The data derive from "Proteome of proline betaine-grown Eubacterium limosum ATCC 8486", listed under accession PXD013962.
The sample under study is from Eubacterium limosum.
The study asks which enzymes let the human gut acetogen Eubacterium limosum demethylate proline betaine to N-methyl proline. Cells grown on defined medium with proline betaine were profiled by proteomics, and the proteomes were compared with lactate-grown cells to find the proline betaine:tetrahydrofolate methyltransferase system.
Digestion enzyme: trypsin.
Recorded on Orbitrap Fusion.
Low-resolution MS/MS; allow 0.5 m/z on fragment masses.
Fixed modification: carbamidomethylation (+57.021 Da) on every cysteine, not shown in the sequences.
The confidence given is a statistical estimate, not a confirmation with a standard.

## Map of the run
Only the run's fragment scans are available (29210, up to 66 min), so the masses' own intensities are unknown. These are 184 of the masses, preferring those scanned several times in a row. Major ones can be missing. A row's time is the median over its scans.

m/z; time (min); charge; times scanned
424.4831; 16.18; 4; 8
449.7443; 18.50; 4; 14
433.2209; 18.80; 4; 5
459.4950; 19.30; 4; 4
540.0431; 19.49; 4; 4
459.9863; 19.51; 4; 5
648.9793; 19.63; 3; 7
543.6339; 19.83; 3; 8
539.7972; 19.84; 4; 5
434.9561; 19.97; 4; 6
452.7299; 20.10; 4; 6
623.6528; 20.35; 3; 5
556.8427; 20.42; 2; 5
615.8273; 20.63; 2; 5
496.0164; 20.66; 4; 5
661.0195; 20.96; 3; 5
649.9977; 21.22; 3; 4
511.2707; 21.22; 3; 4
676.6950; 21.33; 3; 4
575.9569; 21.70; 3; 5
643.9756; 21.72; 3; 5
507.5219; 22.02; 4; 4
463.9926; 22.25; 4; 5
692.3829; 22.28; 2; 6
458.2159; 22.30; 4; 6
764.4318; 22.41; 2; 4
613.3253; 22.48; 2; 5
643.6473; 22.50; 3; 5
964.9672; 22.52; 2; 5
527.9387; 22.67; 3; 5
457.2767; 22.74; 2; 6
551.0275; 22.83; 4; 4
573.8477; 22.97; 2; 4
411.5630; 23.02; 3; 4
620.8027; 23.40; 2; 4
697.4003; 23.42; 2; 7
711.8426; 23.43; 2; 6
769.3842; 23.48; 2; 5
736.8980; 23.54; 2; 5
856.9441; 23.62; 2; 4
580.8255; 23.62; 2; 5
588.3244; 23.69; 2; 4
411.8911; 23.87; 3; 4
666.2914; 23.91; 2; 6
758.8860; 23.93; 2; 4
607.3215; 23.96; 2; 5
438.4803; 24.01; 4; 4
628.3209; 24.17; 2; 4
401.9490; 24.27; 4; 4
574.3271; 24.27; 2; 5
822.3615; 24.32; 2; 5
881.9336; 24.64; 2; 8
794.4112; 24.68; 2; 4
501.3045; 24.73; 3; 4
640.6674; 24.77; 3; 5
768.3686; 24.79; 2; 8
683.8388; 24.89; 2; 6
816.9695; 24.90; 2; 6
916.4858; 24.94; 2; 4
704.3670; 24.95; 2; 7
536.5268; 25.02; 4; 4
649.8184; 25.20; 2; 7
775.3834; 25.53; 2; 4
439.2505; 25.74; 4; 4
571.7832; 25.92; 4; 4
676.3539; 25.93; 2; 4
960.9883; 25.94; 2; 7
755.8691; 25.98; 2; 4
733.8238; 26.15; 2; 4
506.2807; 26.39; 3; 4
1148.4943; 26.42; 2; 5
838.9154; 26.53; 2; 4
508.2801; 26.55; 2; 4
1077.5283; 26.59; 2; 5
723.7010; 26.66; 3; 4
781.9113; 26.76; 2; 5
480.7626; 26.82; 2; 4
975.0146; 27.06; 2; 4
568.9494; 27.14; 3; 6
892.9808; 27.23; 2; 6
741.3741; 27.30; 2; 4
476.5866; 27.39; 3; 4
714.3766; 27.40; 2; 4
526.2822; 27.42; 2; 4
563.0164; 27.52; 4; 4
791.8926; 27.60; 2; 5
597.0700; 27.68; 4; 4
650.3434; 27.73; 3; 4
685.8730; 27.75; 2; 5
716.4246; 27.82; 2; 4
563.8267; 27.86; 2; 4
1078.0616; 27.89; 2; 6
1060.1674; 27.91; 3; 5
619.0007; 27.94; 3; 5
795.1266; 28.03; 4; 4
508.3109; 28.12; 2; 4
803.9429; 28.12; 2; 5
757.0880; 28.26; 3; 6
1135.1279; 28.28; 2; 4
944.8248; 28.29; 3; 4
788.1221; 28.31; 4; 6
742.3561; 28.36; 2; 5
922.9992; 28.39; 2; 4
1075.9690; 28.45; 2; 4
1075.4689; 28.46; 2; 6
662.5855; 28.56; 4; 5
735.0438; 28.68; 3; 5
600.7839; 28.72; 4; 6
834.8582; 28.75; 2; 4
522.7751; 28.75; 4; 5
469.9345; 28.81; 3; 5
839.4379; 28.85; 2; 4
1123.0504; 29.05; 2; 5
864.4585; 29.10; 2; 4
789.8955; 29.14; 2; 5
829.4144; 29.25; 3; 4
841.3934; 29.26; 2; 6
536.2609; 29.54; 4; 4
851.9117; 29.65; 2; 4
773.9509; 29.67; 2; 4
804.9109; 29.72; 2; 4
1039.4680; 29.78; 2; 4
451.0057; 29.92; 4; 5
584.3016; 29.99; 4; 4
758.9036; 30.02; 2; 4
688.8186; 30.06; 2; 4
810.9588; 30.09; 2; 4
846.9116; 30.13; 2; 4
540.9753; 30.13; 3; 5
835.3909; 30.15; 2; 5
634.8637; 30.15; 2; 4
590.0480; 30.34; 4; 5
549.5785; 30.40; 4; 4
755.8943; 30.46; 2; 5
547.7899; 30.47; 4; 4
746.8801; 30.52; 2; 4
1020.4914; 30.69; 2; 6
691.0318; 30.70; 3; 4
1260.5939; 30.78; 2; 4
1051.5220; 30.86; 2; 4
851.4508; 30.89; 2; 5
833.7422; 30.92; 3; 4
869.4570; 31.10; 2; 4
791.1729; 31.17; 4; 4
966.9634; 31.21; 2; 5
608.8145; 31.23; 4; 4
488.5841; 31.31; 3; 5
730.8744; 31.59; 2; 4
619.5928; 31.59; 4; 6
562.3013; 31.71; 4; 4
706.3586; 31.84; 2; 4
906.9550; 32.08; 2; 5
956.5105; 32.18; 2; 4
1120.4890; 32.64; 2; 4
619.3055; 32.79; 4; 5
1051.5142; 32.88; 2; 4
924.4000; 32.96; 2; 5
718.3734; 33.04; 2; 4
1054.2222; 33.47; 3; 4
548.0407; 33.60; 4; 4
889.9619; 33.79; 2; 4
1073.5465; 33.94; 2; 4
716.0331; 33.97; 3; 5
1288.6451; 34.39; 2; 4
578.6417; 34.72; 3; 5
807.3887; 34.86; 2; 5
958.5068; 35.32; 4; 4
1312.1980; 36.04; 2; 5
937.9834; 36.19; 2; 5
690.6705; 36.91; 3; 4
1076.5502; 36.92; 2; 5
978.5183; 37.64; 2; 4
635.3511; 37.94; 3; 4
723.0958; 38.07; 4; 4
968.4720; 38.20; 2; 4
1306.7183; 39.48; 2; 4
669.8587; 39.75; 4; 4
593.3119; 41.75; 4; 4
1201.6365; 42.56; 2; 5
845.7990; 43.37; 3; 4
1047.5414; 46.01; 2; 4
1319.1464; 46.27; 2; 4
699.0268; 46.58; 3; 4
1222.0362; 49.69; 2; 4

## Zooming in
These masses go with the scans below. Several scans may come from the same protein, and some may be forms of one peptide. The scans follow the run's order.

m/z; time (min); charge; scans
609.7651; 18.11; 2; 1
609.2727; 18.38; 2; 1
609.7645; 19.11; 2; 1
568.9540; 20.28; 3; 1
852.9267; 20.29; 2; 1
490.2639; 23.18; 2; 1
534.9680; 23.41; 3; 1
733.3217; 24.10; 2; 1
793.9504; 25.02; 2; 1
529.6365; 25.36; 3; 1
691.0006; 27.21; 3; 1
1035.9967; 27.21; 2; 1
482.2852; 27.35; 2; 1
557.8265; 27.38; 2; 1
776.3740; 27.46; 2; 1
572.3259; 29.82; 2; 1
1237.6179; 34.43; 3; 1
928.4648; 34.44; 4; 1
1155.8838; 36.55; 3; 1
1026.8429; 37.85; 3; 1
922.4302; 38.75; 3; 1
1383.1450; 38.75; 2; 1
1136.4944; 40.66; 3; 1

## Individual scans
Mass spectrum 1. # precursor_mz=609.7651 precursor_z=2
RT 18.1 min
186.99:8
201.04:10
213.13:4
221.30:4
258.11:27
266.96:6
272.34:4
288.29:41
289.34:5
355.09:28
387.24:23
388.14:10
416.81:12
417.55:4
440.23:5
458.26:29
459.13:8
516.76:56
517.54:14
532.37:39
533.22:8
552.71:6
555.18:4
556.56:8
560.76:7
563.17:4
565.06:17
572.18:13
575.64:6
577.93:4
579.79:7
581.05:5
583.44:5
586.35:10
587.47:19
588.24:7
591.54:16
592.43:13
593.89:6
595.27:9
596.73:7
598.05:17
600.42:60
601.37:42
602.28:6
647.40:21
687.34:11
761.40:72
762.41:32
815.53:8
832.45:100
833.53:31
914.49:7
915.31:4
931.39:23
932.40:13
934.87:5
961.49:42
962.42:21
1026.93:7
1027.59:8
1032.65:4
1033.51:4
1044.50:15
Fragment matches: 288.29 (y2+), 532.37 (y4+), 647.40 (y5+), 761.40 (y6+), 832.45 (y7+), 416.81 (y7++), 961.49 (y8+), 1032.65 (y9+), 516.76 (y9++), 258.11 (b3+), 387.24 (b4+), 458.26 (b5+), 572.18 (b6+), 687.34 (b7+), 931.39 (b9+), 1044.50 (b10+), 440.23 (b5-H2O+), 555.18 (b6-NH3+), 914.49 (b9-NH3+), 600.42 (precursor-H2O++), 459.13 (b5+ iso1), 533.22 (y4+ iso1), 762.41 (y6+ iso1), 833.53 (y7+ iso1), 915.31 (b9-NH3+ iso1), 932.40 (b9+ iso1), 962.42 (y8+ iso1)
Peptide call: DAAEANDN(deam)ELR
Reliability: 95%

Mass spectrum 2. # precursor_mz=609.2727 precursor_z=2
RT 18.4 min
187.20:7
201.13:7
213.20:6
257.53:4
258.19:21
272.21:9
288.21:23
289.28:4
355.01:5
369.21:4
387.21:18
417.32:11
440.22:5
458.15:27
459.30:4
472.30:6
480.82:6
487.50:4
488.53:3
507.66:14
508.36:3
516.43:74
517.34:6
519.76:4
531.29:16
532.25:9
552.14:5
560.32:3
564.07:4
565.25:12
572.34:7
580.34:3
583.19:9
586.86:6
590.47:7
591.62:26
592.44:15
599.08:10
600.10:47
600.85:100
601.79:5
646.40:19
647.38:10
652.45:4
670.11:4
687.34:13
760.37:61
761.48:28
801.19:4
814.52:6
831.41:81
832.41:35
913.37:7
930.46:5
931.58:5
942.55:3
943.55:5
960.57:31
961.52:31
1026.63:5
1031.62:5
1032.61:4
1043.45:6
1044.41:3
Compared with scan 1, the neutral mass is about 0.98 Da lighter. Recurring here: that scan's b3+, b4+, b5+, b6+, b7+, y2+ and y9++.
Fragment matches: 288.21 (y2+), 417.32 (y3+), 531.29 (y4+), 646.40 (y5+), 760.37 (y6+), 831.41 (y7+), 960.57 (y8+), 480.82 (y8++), 1031.62 (y9+), 516.43 (y9++), 187.20 (b2+), 258.19 (b3+), 387.21 (b4+), 458.15 (b5+), 572.34 (b6+), 687.34 (b7+), 930.46 (b9+), 1043.45 (b10+), 814.52 (y7-NH3+), 942.55 (y8-H2O+), 943.55 (y8-NH3+), 369.21 (b4-H2O+), 440.22 (b5-H2O+), 913.37 (b9-NH3+), 600.10 (precursor-H2O++), 459.30 (b5+ iso1), 647.38 (y5+ iso1), 761.48 (y6+ iso1), 832.41 (y7+ iso1), 1032.61 (y9+ iso1), 1044.41 (b10+ iso1)
Peptide call: DAAEANDNELR
Reliability: 99%

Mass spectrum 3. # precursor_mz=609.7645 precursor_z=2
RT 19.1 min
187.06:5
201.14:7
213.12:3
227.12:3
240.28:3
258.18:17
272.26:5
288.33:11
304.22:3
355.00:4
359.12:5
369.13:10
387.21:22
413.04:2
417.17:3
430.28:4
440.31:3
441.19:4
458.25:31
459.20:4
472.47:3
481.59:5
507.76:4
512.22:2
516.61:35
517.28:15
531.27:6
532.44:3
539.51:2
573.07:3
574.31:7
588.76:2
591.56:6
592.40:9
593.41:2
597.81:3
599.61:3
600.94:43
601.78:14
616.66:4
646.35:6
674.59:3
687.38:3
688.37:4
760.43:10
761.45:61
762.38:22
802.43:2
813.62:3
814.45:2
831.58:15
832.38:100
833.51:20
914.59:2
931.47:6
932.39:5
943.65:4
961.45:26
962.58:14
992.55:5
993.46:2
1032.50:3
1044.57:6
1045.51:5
The same precursor as scan 1. A modification may sit on another residue here, which would move the fragments between the two sites. The peaks in common include scan 1's b9+, b10+, y2+, y6+, y7+, y8+, y9+ and y9++.
Fragment matches: 288.33 (y2+), 531.27 (y4+), 646.35 (y5+), 761.45 (y6+), 832.38 (y7+), 961.45 (y8+), 1032.50 (y9+), 516.61 (y9++), 187.06 (b2+), 258.18 (b3+), 387.21 (b4+), 458.25 (b5+), 688.37 (b7+), 802.43 (b8+), 931.47 (b9+), 1044.57 (b10+), 240.28 (b3-H2O+), 369.13 (b4-H2O+), 440.31 (b5-H2O+), 359.12 (a4+), 430.28 (a5+), 600.94 (precursor-H2O++), 459.20 (b5+ iso1), 532.44 (y4+ iso1), 762.38 (y6+ iso1), 833.51 (y7+ iso1), 932.39 (b9+ iso1), 962.58 (y8+ iso1), 1045.51 (b10+ iso1)
Peptide call: DAAEAN(deam)DNELR
Reliability: 98%

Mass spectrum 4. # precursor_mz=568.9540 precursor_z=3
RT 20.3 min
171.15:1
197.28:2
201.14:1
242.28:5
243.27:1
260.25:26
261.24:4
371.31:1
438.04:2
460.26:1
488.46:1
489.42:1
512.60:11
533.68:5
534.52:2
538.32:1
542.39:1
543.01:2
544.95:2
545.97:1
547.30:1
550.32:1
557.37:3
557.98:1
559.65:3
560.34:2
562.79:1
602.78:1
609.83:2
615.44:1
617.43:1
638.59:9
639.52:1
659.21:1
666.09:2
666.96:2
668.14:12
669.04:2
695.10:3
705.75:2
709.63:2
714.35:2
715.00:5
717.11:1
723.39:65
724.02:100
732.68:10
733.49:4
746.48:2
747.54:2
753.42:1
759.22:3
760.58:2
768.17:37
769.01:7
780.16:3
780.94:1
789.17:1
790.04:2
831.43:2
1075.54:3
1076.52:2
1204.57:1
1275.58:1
Fragment matches: 260.25 (y2+), 559.65 (y9++), 668.14 (y11++), 732.68 (y12++), 768.17 (y13++), 512.60 (y13+++), 544.95 (b10++), 723.39 (b13++), 780.16 (b14++), 714.35 (b13-H2O++)
Peptide call: GLAEGCKDKEELDIK
Reliability: 99%

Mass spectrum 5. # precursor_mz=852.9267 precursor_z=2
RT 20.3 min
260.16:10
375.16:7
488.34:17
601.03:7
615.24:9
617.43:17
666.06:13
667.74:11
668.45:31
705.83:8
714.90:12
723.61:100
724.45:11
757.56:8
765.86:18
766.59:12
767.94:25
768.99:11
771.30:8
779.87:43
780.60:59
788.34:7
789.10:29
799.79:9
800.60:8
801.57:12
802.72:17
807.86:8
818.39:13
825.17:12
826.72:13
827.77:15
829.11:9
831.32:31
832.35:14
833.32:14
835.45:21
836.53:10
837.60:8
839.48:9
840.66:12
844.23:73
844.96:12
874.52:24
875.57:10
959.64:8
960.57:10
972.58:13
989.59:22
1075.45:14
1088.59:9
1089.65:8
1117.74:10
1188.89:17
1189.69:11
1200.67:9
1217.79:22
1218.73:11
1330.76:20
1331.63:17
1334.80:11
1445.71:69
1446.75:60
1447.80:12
The same neutral mass as scan 4, in a different charge state and at about the same time. Shared peaks include that scan's b14++, y2+ and y13++.
Fragment matches: 260.16 (y2+), 375.16 (y3+), 488.34 (y4+), 617.43 (y5+), 874.52 (y7+), 989.59 (y8+), 1117.74 (y9+), 1334.80 (y11+), 767.94 (y13++), 831.32 (b8+), 959.64 (b9+), 1088.59 (b10+), 1330.76 (b12+), 666.06 (b12++), 1445.71 (b13+), 779.87 (b14++), 972.58 (y8-NH3+), 1200.67 (b11-NH3+), 723.61 (b13++ or y12-H2O++), 844.23 (precursor-H2O++), 832.35 (b8+ iso1), 875.57 (y7+ iso1), 1331.63 (b12+ iso1), 1446.75 (b13+ iso1)
Peptide call: GLAEGCKDKEELDIK
Reliability: 99%

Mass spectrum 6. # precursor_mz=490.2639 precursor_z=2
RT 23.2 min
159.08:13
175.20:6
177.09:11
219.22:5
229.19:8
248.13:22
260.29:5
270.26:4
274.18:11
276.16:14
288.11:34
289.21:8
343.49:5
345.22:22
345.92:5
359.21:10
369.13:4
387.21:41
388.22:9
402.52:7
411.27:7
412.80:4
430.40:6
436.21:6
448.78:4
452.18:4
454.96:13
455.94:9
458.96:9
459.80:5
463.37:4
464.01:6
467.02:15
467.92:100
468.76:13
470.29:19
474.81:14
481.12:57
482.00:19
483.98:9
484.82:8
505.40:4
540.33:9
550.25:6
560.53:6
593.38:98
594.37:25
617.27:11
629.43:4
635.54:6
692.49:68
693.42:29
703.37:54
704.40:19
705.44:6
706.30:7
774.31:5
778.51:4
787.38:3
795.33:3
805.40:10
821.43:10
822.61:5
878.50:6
Fragment matches: 175.20 (y1+), 274.18 (y2+), 345.22 (y3+), 593.38 (y5+), 692.49 (y6+), 821.43 (y7+), 411.27 (y7++), 878.50 (y8+), 159.08 (b2+), 288.11 (b3+), 387.21 (b4+), 706.30 (b7+), 805.40 (b8+), 369.13 (b4-H2O+), 470.29 (b5-H2O+), 617.27 (b6-H2O+), 787.38 (b8-H2O+), 359.21 (a4+), 481.12 (precursor-H2O++), 388.22 (b4+ iso1), 594.37 (y5+ iso1), 693.42 (y6+ iso1), 822.61 (y7+ iso1)
Peptide call: TGEVTFAVR
Reliability: 99%

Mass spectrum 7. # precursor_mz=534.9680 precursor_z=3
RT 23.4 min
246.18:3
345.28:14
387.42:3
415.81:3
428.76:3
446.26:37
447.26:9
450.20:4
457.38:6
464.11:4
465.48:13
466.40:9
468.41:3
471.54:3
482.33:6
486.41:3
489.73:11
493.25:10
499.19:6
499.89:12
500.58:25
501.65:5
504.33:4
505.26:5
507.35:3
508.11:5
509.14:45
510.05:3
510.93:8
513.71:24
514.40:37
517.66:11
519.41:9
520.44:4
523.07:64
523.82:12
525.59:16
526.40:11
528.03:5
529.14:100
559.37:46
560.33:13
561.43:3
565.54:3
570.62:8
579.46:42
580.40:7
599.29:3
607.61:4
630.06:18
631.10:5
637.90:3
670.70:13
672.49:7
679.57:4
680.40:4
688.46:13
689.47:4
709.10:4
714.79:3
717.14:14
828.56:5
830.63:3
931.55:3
Fragment matches: 246.18 (y2+), 345.28 (y3+), 559.37 (y5+), 672.49 (y6+), 717.14 (y13++), 931.55 (b9+), 523.07 (b10++), 630.06 (b12++), 679.57 (b13++), 513.71 (b10-H2O++), 446.26 (y4+ or b4+), 579.46 (y11++ or b11++), 529.14 (precursor-H2O+++), 560.33 (y5+ iso1)
Peptide call: AVM(ox)KPTEGTILTVAR
Reliability: 99%

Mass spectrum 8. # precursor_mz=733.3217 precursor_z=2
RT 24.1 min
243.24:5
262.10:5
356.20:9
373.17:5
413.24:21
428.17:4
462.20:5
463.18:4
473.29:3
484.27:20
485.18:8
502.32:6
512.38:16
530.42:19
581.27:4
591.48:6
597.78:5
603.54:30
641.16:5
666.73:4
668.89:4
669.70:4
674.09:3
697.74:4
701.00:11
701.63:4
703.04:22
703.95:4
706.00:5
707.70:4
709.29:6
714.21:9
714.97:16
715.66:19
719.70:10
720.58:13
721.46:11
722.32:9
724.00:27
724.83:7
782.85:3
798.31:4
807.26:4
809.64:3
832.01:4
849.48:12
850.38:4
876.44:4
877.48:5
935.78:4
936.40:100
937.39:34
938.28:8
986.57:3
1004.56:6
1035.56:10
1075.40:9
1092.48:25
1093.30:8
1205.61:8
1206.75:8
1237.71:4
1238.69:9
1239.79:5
Fragment matches: 262.10 (y2+), 462.20 (y4+), 591.48 (y5+), 720.58 (y6+), 849.48 (y7+), 936.40 (y8+), 1035.56 (y9+), 1092.48 (y10+), 1205.61 (y11+), 603.54 (y11++), 668.89 (y12++), 530.42 (b5+), 1004.56 (b9+), 243.24 (b2-H2O+), 356.20 (b3-H2O+), 413.24 (b4-H2O+), 512.38 (b5-H2O+), 986.57 (b9-H2O+), 502.32 (a5+), 1075.40 (b10+ or y10-NH3+), 850.38 (y7+ iso1), 937.39 (y8+ iso1), 1093.30 (y10+ iso1)
Peptide call: EMLGVSEEEAEDK
Reliability: 99%

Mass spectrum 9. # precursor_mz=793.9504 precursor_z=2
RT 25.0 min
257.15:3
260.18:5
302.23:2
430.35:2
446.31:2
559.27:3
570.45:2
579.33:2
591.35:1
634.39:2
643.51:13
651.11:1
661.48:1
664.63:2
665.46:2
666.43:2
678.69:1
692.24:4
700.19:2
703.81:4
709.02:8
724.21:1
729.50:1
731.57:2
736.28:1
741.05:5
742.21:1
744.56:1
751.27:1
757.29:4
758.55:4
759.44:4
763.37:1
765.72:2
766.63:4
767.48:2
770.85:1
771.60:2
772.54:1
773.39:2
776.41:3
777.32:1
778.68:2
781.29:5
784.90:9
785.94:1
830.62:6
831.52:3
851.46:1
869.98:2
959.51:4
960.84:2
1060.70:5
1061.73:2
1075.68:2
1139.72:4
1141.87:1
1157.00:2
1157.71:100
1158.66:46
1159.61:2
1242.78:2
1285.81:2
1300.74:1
Fragment matches: 446.31 (y4+), 559.27 (y5+), 830.62 (y8+), 959.51 (y9+), 1060.70 (y10+), 1157.71 (y11+), 579.33 (y11++), 1285.81 (y12+), 643.51 (y12++), 709.02 (y13++), 758.55 (y14++), 430.35 (b4+), 757.29 (b7+), 1242.78 (b12+), 1139.72 (y11-H2O+), 784.90 (precursor-H2O++), 831.52 (y8+ iso1), 1061.73 (y10+ iso1), 1158.66 (y11+ iso1)
Peptide call: AVMKPTEGTILTVAR
Reliability: 99%

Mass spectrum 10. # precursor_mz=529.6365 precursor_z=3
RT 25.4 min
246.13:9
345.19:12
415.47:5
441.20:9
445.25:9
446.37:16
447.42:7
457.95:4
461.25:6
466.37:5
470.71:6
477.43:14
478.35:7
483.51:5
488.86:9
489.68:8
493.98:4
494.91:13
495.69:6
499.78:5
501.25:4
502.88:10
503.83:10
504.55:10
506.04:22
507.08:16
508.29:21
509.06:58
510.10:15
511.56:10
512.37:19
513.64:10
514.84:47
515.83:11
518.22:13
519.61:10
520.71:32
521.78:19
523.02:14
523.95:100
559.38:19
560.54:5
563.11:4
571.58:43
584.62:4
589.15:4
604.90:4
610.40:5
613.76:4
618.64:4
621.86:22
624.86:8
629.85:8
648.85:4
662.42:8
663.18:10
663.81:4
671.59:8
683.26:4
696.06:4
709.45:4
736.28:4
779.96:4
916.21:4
Compared with scan 7, this peptide measures about 15.99 Da lighter. Recurring here: that scan's y2+, y3+ and y5+. Shifted by that mass, divided by the ion's charge: that scan's b10++ to 514.84, b12++ to 621.86, b13++ to 671.59.
Fragment matches: 246.13 (y2+), 345.19 (y3+), 446.37 (y4+), 559.38 (y5+), 514.84 (b10++), 571.58 (b11++), 621.86 (b12++), 671.59 (b13++), 610.40 (b6-H2O+), 506.04 (b10-H2O++ or y14+++), 523.95 (precursor-H2O+++), 560.54 (y5+ iso1)
Peptide call: AVMKPTEGTILTVAR
Reliability: 90%

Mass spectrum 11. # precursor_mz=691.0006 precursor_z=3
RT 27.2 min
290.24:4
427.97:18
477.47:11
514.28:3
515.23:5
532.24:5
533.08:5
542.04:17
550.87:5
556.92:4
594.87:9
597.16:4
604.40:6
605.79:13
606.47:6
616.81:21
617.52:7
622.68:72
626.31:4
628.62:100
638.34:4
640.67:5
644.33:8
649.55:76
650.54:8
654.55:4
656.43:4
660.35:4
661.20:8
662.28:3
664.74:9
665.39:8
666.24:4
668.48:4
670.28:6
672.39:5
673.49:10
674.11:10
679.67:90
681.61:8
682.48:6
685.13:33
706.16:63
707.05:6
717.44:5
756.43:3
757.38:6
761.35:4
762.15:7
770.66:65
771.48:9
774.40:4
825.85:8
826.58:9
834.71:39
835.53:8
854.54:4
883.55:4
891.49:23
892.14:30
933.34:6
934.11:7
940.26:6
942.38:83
Fragment matches: 604.40 (y5+), 717.44 (y6+), 854.54 (y7+), 427.97 (y7++), 477.47 (y8++), 542.04 (y9++), 605.79 (y10++), 649.55 (y11++), 706.16 (y12++), 770.66 (y13++), 834.71 (y14++), 594.87 (y15+++), 942.38 (y16++), 628.62 (y16+++), 532.24 (b5+), 661.20 (b6+), 774.40 (b7+), 515.23 (b5-NH3+), 644.33 (b6-NH3+), 891.49 (y15++ or b16++), 685.13 (precursor-H2O+++), 662.28 (b6+ iso1)
Peptide call: GMTNQELSQEVHLNISDR
Reliability: 99%

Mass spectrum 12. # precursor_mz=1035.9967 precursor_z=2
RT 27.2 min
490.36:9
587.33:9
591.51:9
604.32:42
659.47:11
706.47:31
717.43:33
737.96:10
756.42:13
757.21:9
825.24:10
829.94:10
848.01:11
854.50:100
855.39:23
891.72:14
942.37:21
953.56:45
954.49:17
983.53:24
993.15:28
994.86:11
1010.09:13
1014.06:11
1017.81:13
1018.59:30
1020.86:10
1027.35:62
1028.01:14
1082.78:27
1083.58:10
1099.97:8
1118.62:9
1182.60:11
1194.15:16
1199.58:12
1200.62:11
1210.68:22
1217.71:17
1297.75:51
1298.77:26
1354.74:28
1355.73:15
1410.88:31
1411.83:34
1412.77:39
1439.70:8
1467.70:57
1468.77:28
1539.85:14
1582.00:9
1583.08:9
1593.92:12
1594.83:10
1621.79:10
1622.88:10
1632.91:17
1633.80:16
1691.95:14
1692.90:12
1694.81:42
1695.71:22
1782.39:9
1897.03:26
The same neutral mass as scan 11, in a different charge state and at about the same time. Shared peaks include that scan's y5+, y6+ and y7+.
Fragment matches: 490.36 (y4+), 604.32 (y5+), 717.43 (y6+), 854.50 (y7+), 953.56 (y8+), 1210.68 (y10+), 1297.75 (y11+), 1410.88 (y12+), 1539.85 (y13+), 1118.62 (b10+), 1217.71 (b11+), 1354.74 (b12+), 1467.70 (b13+), 1694.81 (b15+), 848.01 (b15++), 1897.03 (b17+), 587.33 (y5-NH3+), 756.42 (b7-H2O+), 1199.58 (b11-H2O+), 1439.70 (a13+), 891.72 (y15++ or b16++), 1027.35 (precursor-H2O++), 855.39 (y7+ iso1), 954.49 (y8+ iso1), 1200.62 (b11-H2O+ iso1), 1298.77 (y11+ iso1), 1355.73 (b12+ iso1), 1468.77 (b13+ iso1), 1695.71 (b15+ iso1)
Peptide call: GMTNQELSQEVHLNISDR
Reliability: 99%

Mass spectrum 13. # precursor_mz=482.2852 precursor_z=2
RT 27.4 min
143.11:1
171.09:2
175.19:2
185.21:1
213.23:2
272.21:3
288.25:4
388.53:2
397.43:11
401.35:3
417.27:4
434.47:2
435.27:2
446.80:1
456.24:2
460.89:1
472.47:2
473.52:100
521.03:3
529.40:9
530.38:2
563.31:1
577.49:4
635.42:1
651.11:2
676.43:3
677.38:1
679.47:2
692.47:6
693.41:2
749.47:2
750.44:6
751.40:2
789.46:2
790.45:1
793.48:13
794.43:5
Fragment matches: 175.19 (y1+), 288.25 (y2+), 401.35 (y3+), 472.47 (y4+), 529.40 (y5+), 692.47 (y6+), 793.48 (y7+), 397.43 (y7++), 171.09 (b2+), 272.21 (b3+), 435.27 (b4+), 563.31 (b6+), 676.43 (b7+), 789.46 (b8+), 417.27 (b4-H2O+), 473.52 (precursor-H2O++), 530.38 (y5+ iso1), 677.38 (b7+ iso1), 693.41 (y6+ iso1), 790.45 (b8+ iso1), 794.43 (y7+ iso1)
Peptide call: GLTYGALIR
Reliability: 99%

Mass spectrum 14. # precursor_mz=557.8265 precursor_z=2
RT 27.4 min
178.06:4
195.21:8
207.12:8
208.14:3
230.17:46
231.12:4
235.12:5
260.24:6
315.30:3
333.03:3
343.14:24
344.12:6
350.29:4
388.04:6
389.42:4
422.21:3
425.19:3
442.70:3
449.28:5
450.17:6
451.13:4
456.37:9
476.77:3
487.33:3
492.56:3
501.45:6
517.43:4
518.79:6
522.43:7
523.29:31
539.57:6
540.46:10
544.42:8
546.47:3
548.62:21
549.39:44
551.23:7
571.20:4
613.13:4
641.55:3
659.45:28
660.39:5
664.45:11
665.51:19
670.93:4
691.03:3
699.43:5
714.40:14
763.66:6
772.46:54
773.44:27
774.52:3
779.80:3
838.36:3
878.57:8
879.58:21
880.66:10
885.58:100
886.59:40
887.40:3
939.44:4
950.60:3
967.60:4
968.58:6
Fragment matches: 260.24 (y2+), 487.33 (y4+), 544.42 (y5+), 659.45 (y6+), 772.46 (y7+), 885.58 (y8+), 230.17 (b2+), 343.14 (b3+), 456.37 (b4+), 968.58 (b9+), 950.60 (b9-H2O+), 315.30 (a3+), 714.40 (a7+), 660.39 (y6+ iso1), 773.44 (y7+ iso1), 886.59 (y8+ iso1)
Peptide call: TQIIDGNLLK
Reliability: 99%

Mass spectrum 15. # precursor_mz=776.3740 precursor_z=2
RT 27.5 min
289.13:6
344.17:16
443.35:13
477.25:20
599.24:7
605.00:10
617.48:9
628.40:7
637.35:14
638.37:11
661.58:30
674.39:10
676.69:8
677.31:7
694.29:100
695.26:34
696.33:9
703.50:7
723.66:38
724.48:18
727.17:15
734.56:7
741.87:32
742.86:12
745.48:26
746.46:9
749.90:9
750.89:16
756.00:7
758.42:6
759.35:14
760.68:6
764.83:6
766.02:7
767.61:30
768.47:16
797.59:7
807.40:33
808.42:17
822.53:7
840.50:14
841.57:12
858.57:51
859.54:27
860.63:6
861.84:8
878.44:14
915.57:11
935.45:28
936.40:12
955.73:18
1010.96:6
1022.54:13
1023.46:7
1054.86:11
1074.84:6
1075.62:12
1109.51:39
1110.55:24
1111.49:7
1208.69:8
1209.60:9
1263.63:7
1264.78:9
Fragment matches: 289.13 (y2+), 477.25 (y4+), 637.35 (y5+), 694.29 (y6+), 807.40 (y7+), 878.44 (y8+), 935.45 (y9+), 1022.54 (y10+), 1109.51 (y11+), 1208.69 (y12+), 605.00 (y12++), 661.58 (y13++), 344.17 (b3+), 443.35 (b4+), 617.48 (b6+), 674.39 (b7+), 745.48 (b8+), 858.57 (b9+), 915.57 (b10+), 1075.62 (b11+), 1263.63 (b13+), 677.31 (y6-NH3+), 599.24 (b6-H2O+), 840.50 (b9-H2O+), 767.61 (precursor-H2O++), 695.26 (y6+ iso1), 746.46 (b8+ iso1), 808.42 (y7+ iso1), 859.54 (b9+ iso1), 936.40 (y9+ iso1), 1023.46 (y10+ iso1), 1110.55 (y11+ iso1)
Peptide call: MVLVSSGAIGCGMNR
Reliability: 99%

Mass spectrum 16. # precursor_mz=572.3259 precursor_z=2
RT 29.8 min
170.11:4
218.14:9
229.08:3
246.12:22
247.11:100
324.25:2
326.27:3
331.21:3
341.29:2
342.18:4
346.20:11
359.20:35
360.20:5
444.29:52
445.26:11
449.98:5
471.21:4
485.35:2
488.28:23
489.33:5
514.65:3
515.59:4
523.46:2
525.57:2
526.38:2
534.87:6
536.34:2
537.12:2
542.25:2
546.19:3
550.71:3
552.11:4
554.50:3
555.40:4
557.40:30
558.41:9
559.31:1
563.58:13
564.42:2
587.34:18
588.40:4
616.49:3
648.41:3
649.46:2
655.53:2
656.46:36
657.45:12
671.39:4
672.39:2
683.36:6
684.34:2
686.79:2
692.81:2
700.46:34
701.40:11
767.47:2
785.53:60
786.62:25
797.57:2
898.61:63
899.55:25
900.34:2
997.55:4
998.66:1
Fragment matches: 444.29 (y4+), 557.40 (y5+), 656.46 (y6+), 785.53 (y7+), 898.61 (y8+), 359.20 (b3+), 488.28 (b4+), 587.34 (b5+), 700.46 (b6+), 797.57 (b7+), 997.55 (b9+), 767.47 (y7-H2O+), 229.08 (b2-NH3+), 342.18 (b3-NH3+), 471.21 (b4-NH3+), 683.36 (b6-NH3+), 218.14 (a2+), 331.21 (a3+), 246.12 (b2+ or y2+), 563.58 (precursor-H2O++), 360.20 (b3+ iso1), 445.26 (y4+ iso1), 489.33 (b4+ iso1), 558.41 (y5+ iso1), 588.40 (b5+ iso1), 657.45 (y6+ iso1), 684.34 (b6-NH3+ iso1), 701.40 (b6+ iso1), 786.62 (y7+ iso1), 899.55 (y8+ iso1), 998.66 (b9+ iso1)
Peptide call: NMLEVIPTVK
Reliability: 99%

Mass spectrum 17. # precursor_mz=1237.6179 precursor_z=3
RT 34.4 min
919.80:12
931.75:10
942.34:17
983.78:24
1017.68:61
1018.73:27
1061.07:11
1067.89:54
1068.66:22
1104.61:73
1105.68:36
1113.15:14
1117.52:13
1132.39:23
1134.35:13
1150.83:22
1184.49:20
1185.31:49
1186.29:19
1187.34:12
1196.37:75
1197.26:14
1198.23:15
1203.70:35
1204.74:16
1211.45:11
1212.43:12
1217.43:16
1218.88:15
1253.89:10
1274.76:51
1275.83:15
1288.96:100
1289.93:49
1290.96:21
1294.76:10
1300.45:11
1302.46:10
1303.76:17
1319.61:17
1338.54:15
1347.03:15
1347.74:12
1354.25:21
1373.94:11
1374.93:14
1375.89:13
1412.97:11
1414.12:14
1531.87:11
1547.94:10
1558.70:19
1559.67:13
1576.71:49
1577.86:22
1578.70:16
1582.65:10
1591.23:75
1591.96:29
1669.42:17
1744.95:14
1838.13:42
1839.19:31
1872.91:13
Fragment matches: 1017.68 (y10+), 1104.61 (y11+), 1203.70 (y12+), 1274.76 (y13+), 1373.94 (y14+), 1577.86 (y16+), 1838.13 (y18+), 919.80 (y18++), 983.78 (y19++), 1067.89 (y21++), 1132.39 (y22++), 1196.37 (y23++), 1253.89 (y24++), 1591.23 (y30++), 1319.61 (b12+), 1576.71 (b14+), 1872.91 (b17+), 1218.88 (b22++), 1303.76 (b24++), 1558.70 (b14-H2O+), 1294.76 (b24-H2O++), 1018.73 (y10+ iso1), 1105.68 (y11+ iso1), 1204.74 (y12+ iso1), 1275.83 (y13+ iso1), 1578.70 (y16+ iso1), 1839.19 (y18+ iso1)
Peptide call: EMLGVSEEEAEDKEPAKPYGFVAVSPGAGLTNLFK isolated at M+1
Reliability: 85%

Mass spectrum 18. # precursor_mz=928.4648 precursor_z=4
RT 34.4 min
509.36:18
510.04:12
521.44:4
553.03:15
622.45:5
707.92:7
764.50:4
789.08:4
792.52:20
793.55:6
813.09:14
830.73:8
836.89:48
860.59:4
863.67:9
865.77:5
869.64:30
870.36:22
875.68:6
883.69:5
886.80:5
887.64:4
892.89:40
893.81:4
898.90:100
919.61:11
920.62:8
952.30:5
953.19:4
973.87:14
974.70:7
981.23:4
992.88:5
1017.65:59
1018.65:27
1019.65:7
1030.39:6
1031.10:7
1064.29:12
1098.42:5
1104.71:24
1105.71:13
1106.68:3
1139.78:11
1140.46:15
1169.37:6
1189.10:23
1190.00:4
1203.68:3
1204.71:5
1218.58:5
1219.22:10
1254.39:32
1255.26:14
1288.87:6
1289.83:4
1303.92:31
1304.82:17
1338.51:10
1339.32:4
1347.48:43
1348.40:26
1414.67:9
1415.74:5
Fragment matches: 521.44 (y4+), 622.45 (y5+), 792.52 (y7+), 863.67 (y8+), 1017.65 (y10+), 509.36 (y10++), 1104.71 (y11+), 553.03 (y11++), 1203.68 (y12+), 919.61 (y18++), 1204.71 (b11+), 789.08 (b14++), 1169.37 (b21++), 1218.58 (b22++), 813.09 (b22+++), 1254.39 (b23++), 1303.92 (b24++), 869.64 (b24+++), 1347.48 (b25++), 898.90 (b25+++), 973.87 (b28+++), 1064.29 (b31+++), 1139.78 (b33+++), 793.55 (y7+ iso1), 1018.65 (y10+ iso1), 1105.71 (y11+ iso1)
Peptide call: EMLGVSEEEAEDKEPAKPYGFVAVSPGAGLTNLFK isolated at M+1
Reliability: 99%

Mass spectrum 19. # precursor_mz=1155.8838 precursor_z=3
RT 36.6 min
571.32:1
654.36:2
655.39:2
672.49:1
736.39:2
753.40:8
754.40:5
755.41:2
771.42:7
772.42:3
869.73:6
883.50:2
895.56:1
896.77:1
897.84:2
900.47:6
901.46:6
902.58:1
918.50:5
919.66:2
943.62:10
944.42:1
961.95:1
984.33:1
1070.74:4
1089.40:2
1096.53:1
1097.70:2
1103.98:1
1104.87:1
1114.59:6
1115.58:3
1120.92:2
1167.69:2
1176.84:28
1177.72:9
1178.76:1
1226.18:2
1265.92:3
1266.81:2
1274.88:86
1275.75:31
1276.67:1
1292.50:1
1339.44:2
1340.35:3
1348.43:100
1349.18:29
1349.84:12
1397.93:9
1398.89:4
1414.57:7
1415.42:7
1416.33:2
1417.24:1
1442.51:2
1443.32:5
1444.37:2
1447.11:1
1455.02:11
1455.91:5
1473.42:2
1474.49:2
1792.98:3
Fragment matches: 1070.74 (y20++), 1176.84 (y22++), 1274.88 (y24++), 1348.43 (y25++), 1397.93 (y26++), 1455.02 (y27++), 771.42 (b7+), 918.50 (b8+), 1114.59 (b10+), 1167.69 (y22-H2O++), 654.36 (b6-H2O+), 753.40 (b7-H2O+), 900.47 (b8-H2O+), 772.42 (b7+ iso1), 919.66 (b8+ iso1), 1115.58 (b10+ iso1)
Peptide call: TVDELNVFPVPDGDTGTNMSLTFSHSVSELEK
Reliability: 90%

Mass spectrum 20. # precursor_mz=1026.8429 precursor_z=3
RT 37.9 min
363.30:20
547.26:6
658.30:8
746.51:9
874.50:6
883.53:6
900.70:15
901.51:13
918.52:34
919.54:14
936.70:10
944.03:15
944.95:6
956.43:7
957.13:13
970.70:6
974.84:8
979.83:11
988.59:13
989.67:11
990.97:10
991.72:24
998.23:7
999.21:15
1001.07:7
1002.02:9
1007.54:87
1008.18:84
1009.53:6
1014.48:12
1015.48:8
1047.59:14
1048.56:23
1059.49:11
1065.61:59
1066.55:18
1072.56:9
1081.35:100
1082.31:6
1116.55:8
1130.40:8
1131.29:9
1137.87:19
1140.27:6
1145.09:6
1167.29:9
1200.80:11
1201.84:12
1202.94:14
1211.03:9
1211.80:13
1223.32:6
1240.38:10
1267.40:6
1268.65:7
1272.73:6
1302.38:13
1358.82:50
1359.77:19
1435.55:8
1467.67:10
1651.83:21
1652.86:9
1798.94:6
Fragment matches: 363.30 (y3+), 547.26 (y5+), 746.51 (y7+), 874.50 (y8+), 988.59 (y9+), 1059.49 (y10+), 1130.40 (y11+), 1007.54 (y19++), 1081.35 (y20++), 1137.87 (y21++), 1211.03 (y22++), 658.30 (b6+), 918.52 (b8+), 1065.61 (b9+), 974.84 (b17++), 1167.29 (b21++), 1202.94 (b22++), 1302.38 (b24++), 1358.82 (b25++), 970.70 (y9-H2O+), 1047.59 (b9-H2O+), 1048.56 (b9-NH3+), 900.70 (b16-H2O++ or b8-H2O+), 919.54 (b8+ iso1), 1066.55 (b9+ iso1)
Peptide call: TNAEEIFLFPNNSNIIMAANQAQAISEK
Reliability: 90%

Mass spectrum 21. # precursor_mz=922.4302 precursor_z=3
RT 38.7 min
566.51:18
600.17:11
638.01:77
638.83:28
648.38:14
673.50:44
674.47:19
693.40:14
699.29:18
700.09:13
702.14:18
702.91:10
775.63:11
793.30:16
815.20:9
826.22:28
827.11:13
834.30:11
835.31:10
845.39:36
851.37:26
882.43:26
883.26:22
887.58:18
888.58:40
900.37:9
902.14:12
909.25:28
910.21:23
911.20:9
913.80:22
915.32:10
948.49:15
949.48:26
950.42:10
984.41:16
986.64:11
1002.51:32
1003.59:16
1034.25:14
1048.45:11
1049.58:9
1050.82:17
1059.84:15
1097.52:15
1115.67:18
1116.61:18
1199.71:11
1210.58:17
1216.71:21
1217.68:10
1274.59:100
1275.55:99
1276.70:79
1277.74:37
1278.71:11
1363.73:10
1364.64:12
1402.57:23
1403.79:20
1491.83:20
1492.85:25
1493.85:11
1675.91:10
Fragment matches: 648.38 (y5+), 834.30 (y6+), 949.48 (y7+), 1048.45 (y8+), 1274.59 (y10+), 638.01 (y10++), 1402.57 (y11+), 702.14 (y11++), 775.63 (y12++), 826.22 (y13++), 882.43 (y14++), 1034.25 (y17++), 699.29 (b6+), 1002.51 (b9+), 1115.67 (b10+), 1216.71 (b11+), 1363.73 (b12+), 1491.83 (b13+), 909.25 (b16++), 1059.84 (b18++), 673.50 (b12-H2O++), 1050.82 (b18-H2O++), 950.42 (y7+ iso1), 1003.59 (b9+ iso1), 1217.68 (b11+ iso1), 1275.55 (y10+ iso1)
Peptide call: TIPQCVTAMLTFQPEVDWEENEK
Reliability: 99%

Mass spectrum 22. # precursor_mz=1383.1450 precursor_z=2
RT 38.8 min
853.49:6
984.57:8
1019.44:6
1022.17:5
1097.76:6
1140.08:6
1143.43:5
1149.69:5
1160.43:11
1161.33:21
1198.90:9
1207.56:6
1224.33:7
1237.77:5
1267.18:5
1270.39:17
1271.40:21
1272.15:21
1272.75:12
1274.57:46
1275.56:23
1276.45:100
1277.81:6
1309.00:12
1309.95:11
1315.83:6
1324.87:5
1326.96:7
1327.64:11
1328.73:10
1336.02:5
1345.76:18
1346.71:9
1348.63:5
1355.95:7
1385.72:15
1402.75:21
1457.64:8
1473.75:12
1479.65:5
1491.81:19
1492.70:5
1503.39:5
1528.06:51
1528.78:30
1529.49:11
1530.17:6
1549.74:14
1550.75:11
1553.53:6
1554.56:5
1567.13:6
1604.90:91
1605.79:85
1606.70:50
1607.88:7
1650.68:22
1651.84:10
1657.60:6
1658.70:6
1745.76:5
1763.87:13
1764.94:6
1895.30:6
Same neutral mass as scan 21, in a different charge state and at about the same time. Recurring here: that scan's b13+, y10+ and y11+.
Fragment matches: 1274.57 (y10+), 1402.75 (y11+), 1549.74 (y12+), 1650.68 (y13+), 1763.87 (y14+), 1276.45 (y21++), 1491.81 (b13+), 1160.43 (y9-NH3+), 1385.72 (y11-NH3+), 1745.76 (y14-H2O+), 853.49 (b8-H2O+), 984.57 (b9-H2O+), 1345.76 (b12-H2O+), 1473.75 (b13-H2O+), 1275.56 (y10+ iso1), 1492.70 (b13+ iso1), 1550.75 (y12+ iso1), 1651.84 (y13+ iso1), 1764.94 (y14+ iso1)
Peptide call: TIPQCVTAMLTFQPEVDWEENEK
Reliability: 90%

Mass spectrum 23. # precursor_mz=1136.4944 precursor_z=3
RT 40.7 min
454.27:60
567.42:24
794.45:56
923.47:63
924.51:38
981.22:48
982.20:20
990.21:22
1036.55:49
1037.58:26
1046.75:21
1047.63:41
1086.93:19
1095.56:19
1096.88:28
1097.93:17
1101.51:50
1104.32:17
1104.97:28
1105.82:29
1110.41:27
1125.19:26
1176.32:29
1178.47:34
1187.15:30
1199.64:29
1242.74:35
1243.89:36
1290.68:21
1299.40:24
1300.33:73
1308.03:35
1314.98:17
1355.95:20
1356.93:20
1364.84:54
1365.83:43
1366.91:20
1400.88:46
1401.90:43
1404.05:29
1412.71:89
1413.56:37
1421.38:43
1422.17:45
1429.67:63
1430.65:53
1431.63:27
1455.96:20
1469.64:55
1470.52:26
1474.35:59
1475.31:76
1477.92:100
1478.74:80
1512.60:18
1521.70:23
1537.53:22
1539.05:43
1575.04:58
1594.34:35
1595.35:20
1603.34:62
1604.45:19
Fragment matches: 454.27 (y4+), 567.42 (y5+), 794.45 (y7+), 923.47 (y8+), 1036.55 (y9+), 1199.64 (y10+), 1429.67 (y12+), 1400.88 (y23++), 1474.35 (y24++), 1539.05 (y25++), 990.21 (b16++), 1047.63 (b17++), 1104.97 (b18++), 1421.38 (b23++), 1477.92 (b24++), 1290.68 (y21-H2O++), 1299.40 (b11-H2O+ or y21++), 1364.84 (b22++ or y22++), 1512.60 (b25-NH3++ or b25-H2O++), 924.51 (y8+ iso1), 1037.58 (y9+ iso1), 1430.65 (y12+ iso1)
Peptide call: EMAEFAMDNYDRYDNLDDYLENIISYGK
Reliability: 90%

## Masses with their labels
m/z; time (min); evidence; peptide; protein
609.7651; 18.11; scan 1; DAAEANDN(deam)ELR; Dihydroxyacetone kinase (A0AAC9QUE5)
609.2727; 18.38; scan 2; DAAEANDNELR; Dihydroxyacetone kinase (A0AAC9QUE5)
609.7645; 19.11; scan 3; DAAEAN(deam)DNELR; Dihydroxyacetone kinase (A0AAC9QUE5)
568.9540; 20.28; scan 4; GLAEGCKDKEELDIK; Dihydroxyacetone kinase (A0AAC9QUE5)
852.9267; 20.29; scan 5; GLAEGCKDKEELDIK; Dihydroxyacetone kinase (A0AAC9QUE5)
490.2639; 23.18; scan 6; TGEVTFAVR; Dihydroxyacetone kinase (A0AAC9QUE5)
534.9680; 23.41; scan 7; AVM(ox)KPTEGTILTVAR; Dihydroxyacetone kinase (A0AAC9QUE5)
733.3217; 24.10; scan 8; EMLGVSEEEAEDK; Dihydroxyacetone kinase (A0AAC9QUE5)
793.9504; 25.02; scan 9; AVMKPTEGTILTVAR; Dihydroxyacetone kinase (A0AAC9QUE5)
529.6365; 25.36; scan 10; AVMKPTEGTILTVAR; Dihydroxyacetone kinase (A0AAC9QUE5)
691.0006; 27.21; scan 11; GMTNQELSQEVHLNISDR; Dihydroxyacetone kinase (A0AAC9QUE5)
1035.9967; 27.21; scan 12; GMTNQELSQEVHLNISDR; Dihydroxyacetone kinase (A0AAC9QUE5)
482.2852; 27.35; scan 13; GLTYGALIR; Dihydroxyacetone kinase (A0AAC9QUE5)
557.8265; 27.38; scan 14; TQIIDGNLLK; Dihydroxyacetone kinase (A0AAC9QUE5)
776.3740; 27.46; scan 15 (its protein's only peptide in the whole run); MVLVSSGAIGCGMNR; proB (rests on one peptide)
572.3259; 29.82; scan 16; NMLEVIPTVK; Dihydroxyacetone kinase (A0AAC9QUE5)
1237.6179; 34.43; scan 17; EMLGVSEEEAEDKEPAKPYGFVAVSPGAGLTNLFK isolated at M+1; Dihydroxyacetone kinase (A0AAC9QUE5)
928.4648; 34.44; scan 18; EMLGVSEEEAEDKEPAKPYGFVAVSPGAGLTNLFK isolated at M+1; Dihydroxyacetone kinase (A0AAC9QUE5)
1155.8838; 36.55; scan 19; TVDELNVFPVPDGDTGTNMSLTFSHSVSELEK; Dihydroxyacetone kinase (A0AAC9QUE5)
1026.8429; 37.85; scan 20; TNAEEIFLFPNNSNIIMAANQAQAISEK; Dihydroxyacetone kinase (A0AAC9QUE5)
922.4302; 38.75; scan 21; TIPQCVTAMLTFQPEVDWEENEK; Dihydroxyacetone kinase (A0AAC9QUE5)
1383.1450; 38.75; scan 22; TIPQCVTAMLTFQPEVDWEENEK; Dihydroxyacetone kinase (A0AAC9QUE5)
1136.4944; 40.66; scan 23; EMAEFAMDNYDRYDNLDDYLENIISYGK; Dihydroxyacetone kinase (A0AAC9QUE5)

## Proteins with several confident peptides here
- Scans 1, 2, 3, 4, 5, 6, 7, 8, 9, 10, 11, 12, 13, 14, 16, 17, 18, 19, 20, 21, 22 and 23: 14 peptides of Dihydroxyacetone kinase (B2M23_10075, A0AAC9QUE5). These scans cover residues 3-12, 28-59, 94-108, 124-166, 202-219, 245-255, 290-298, 306-340, 368-395 and 404-445 of its 539 residues.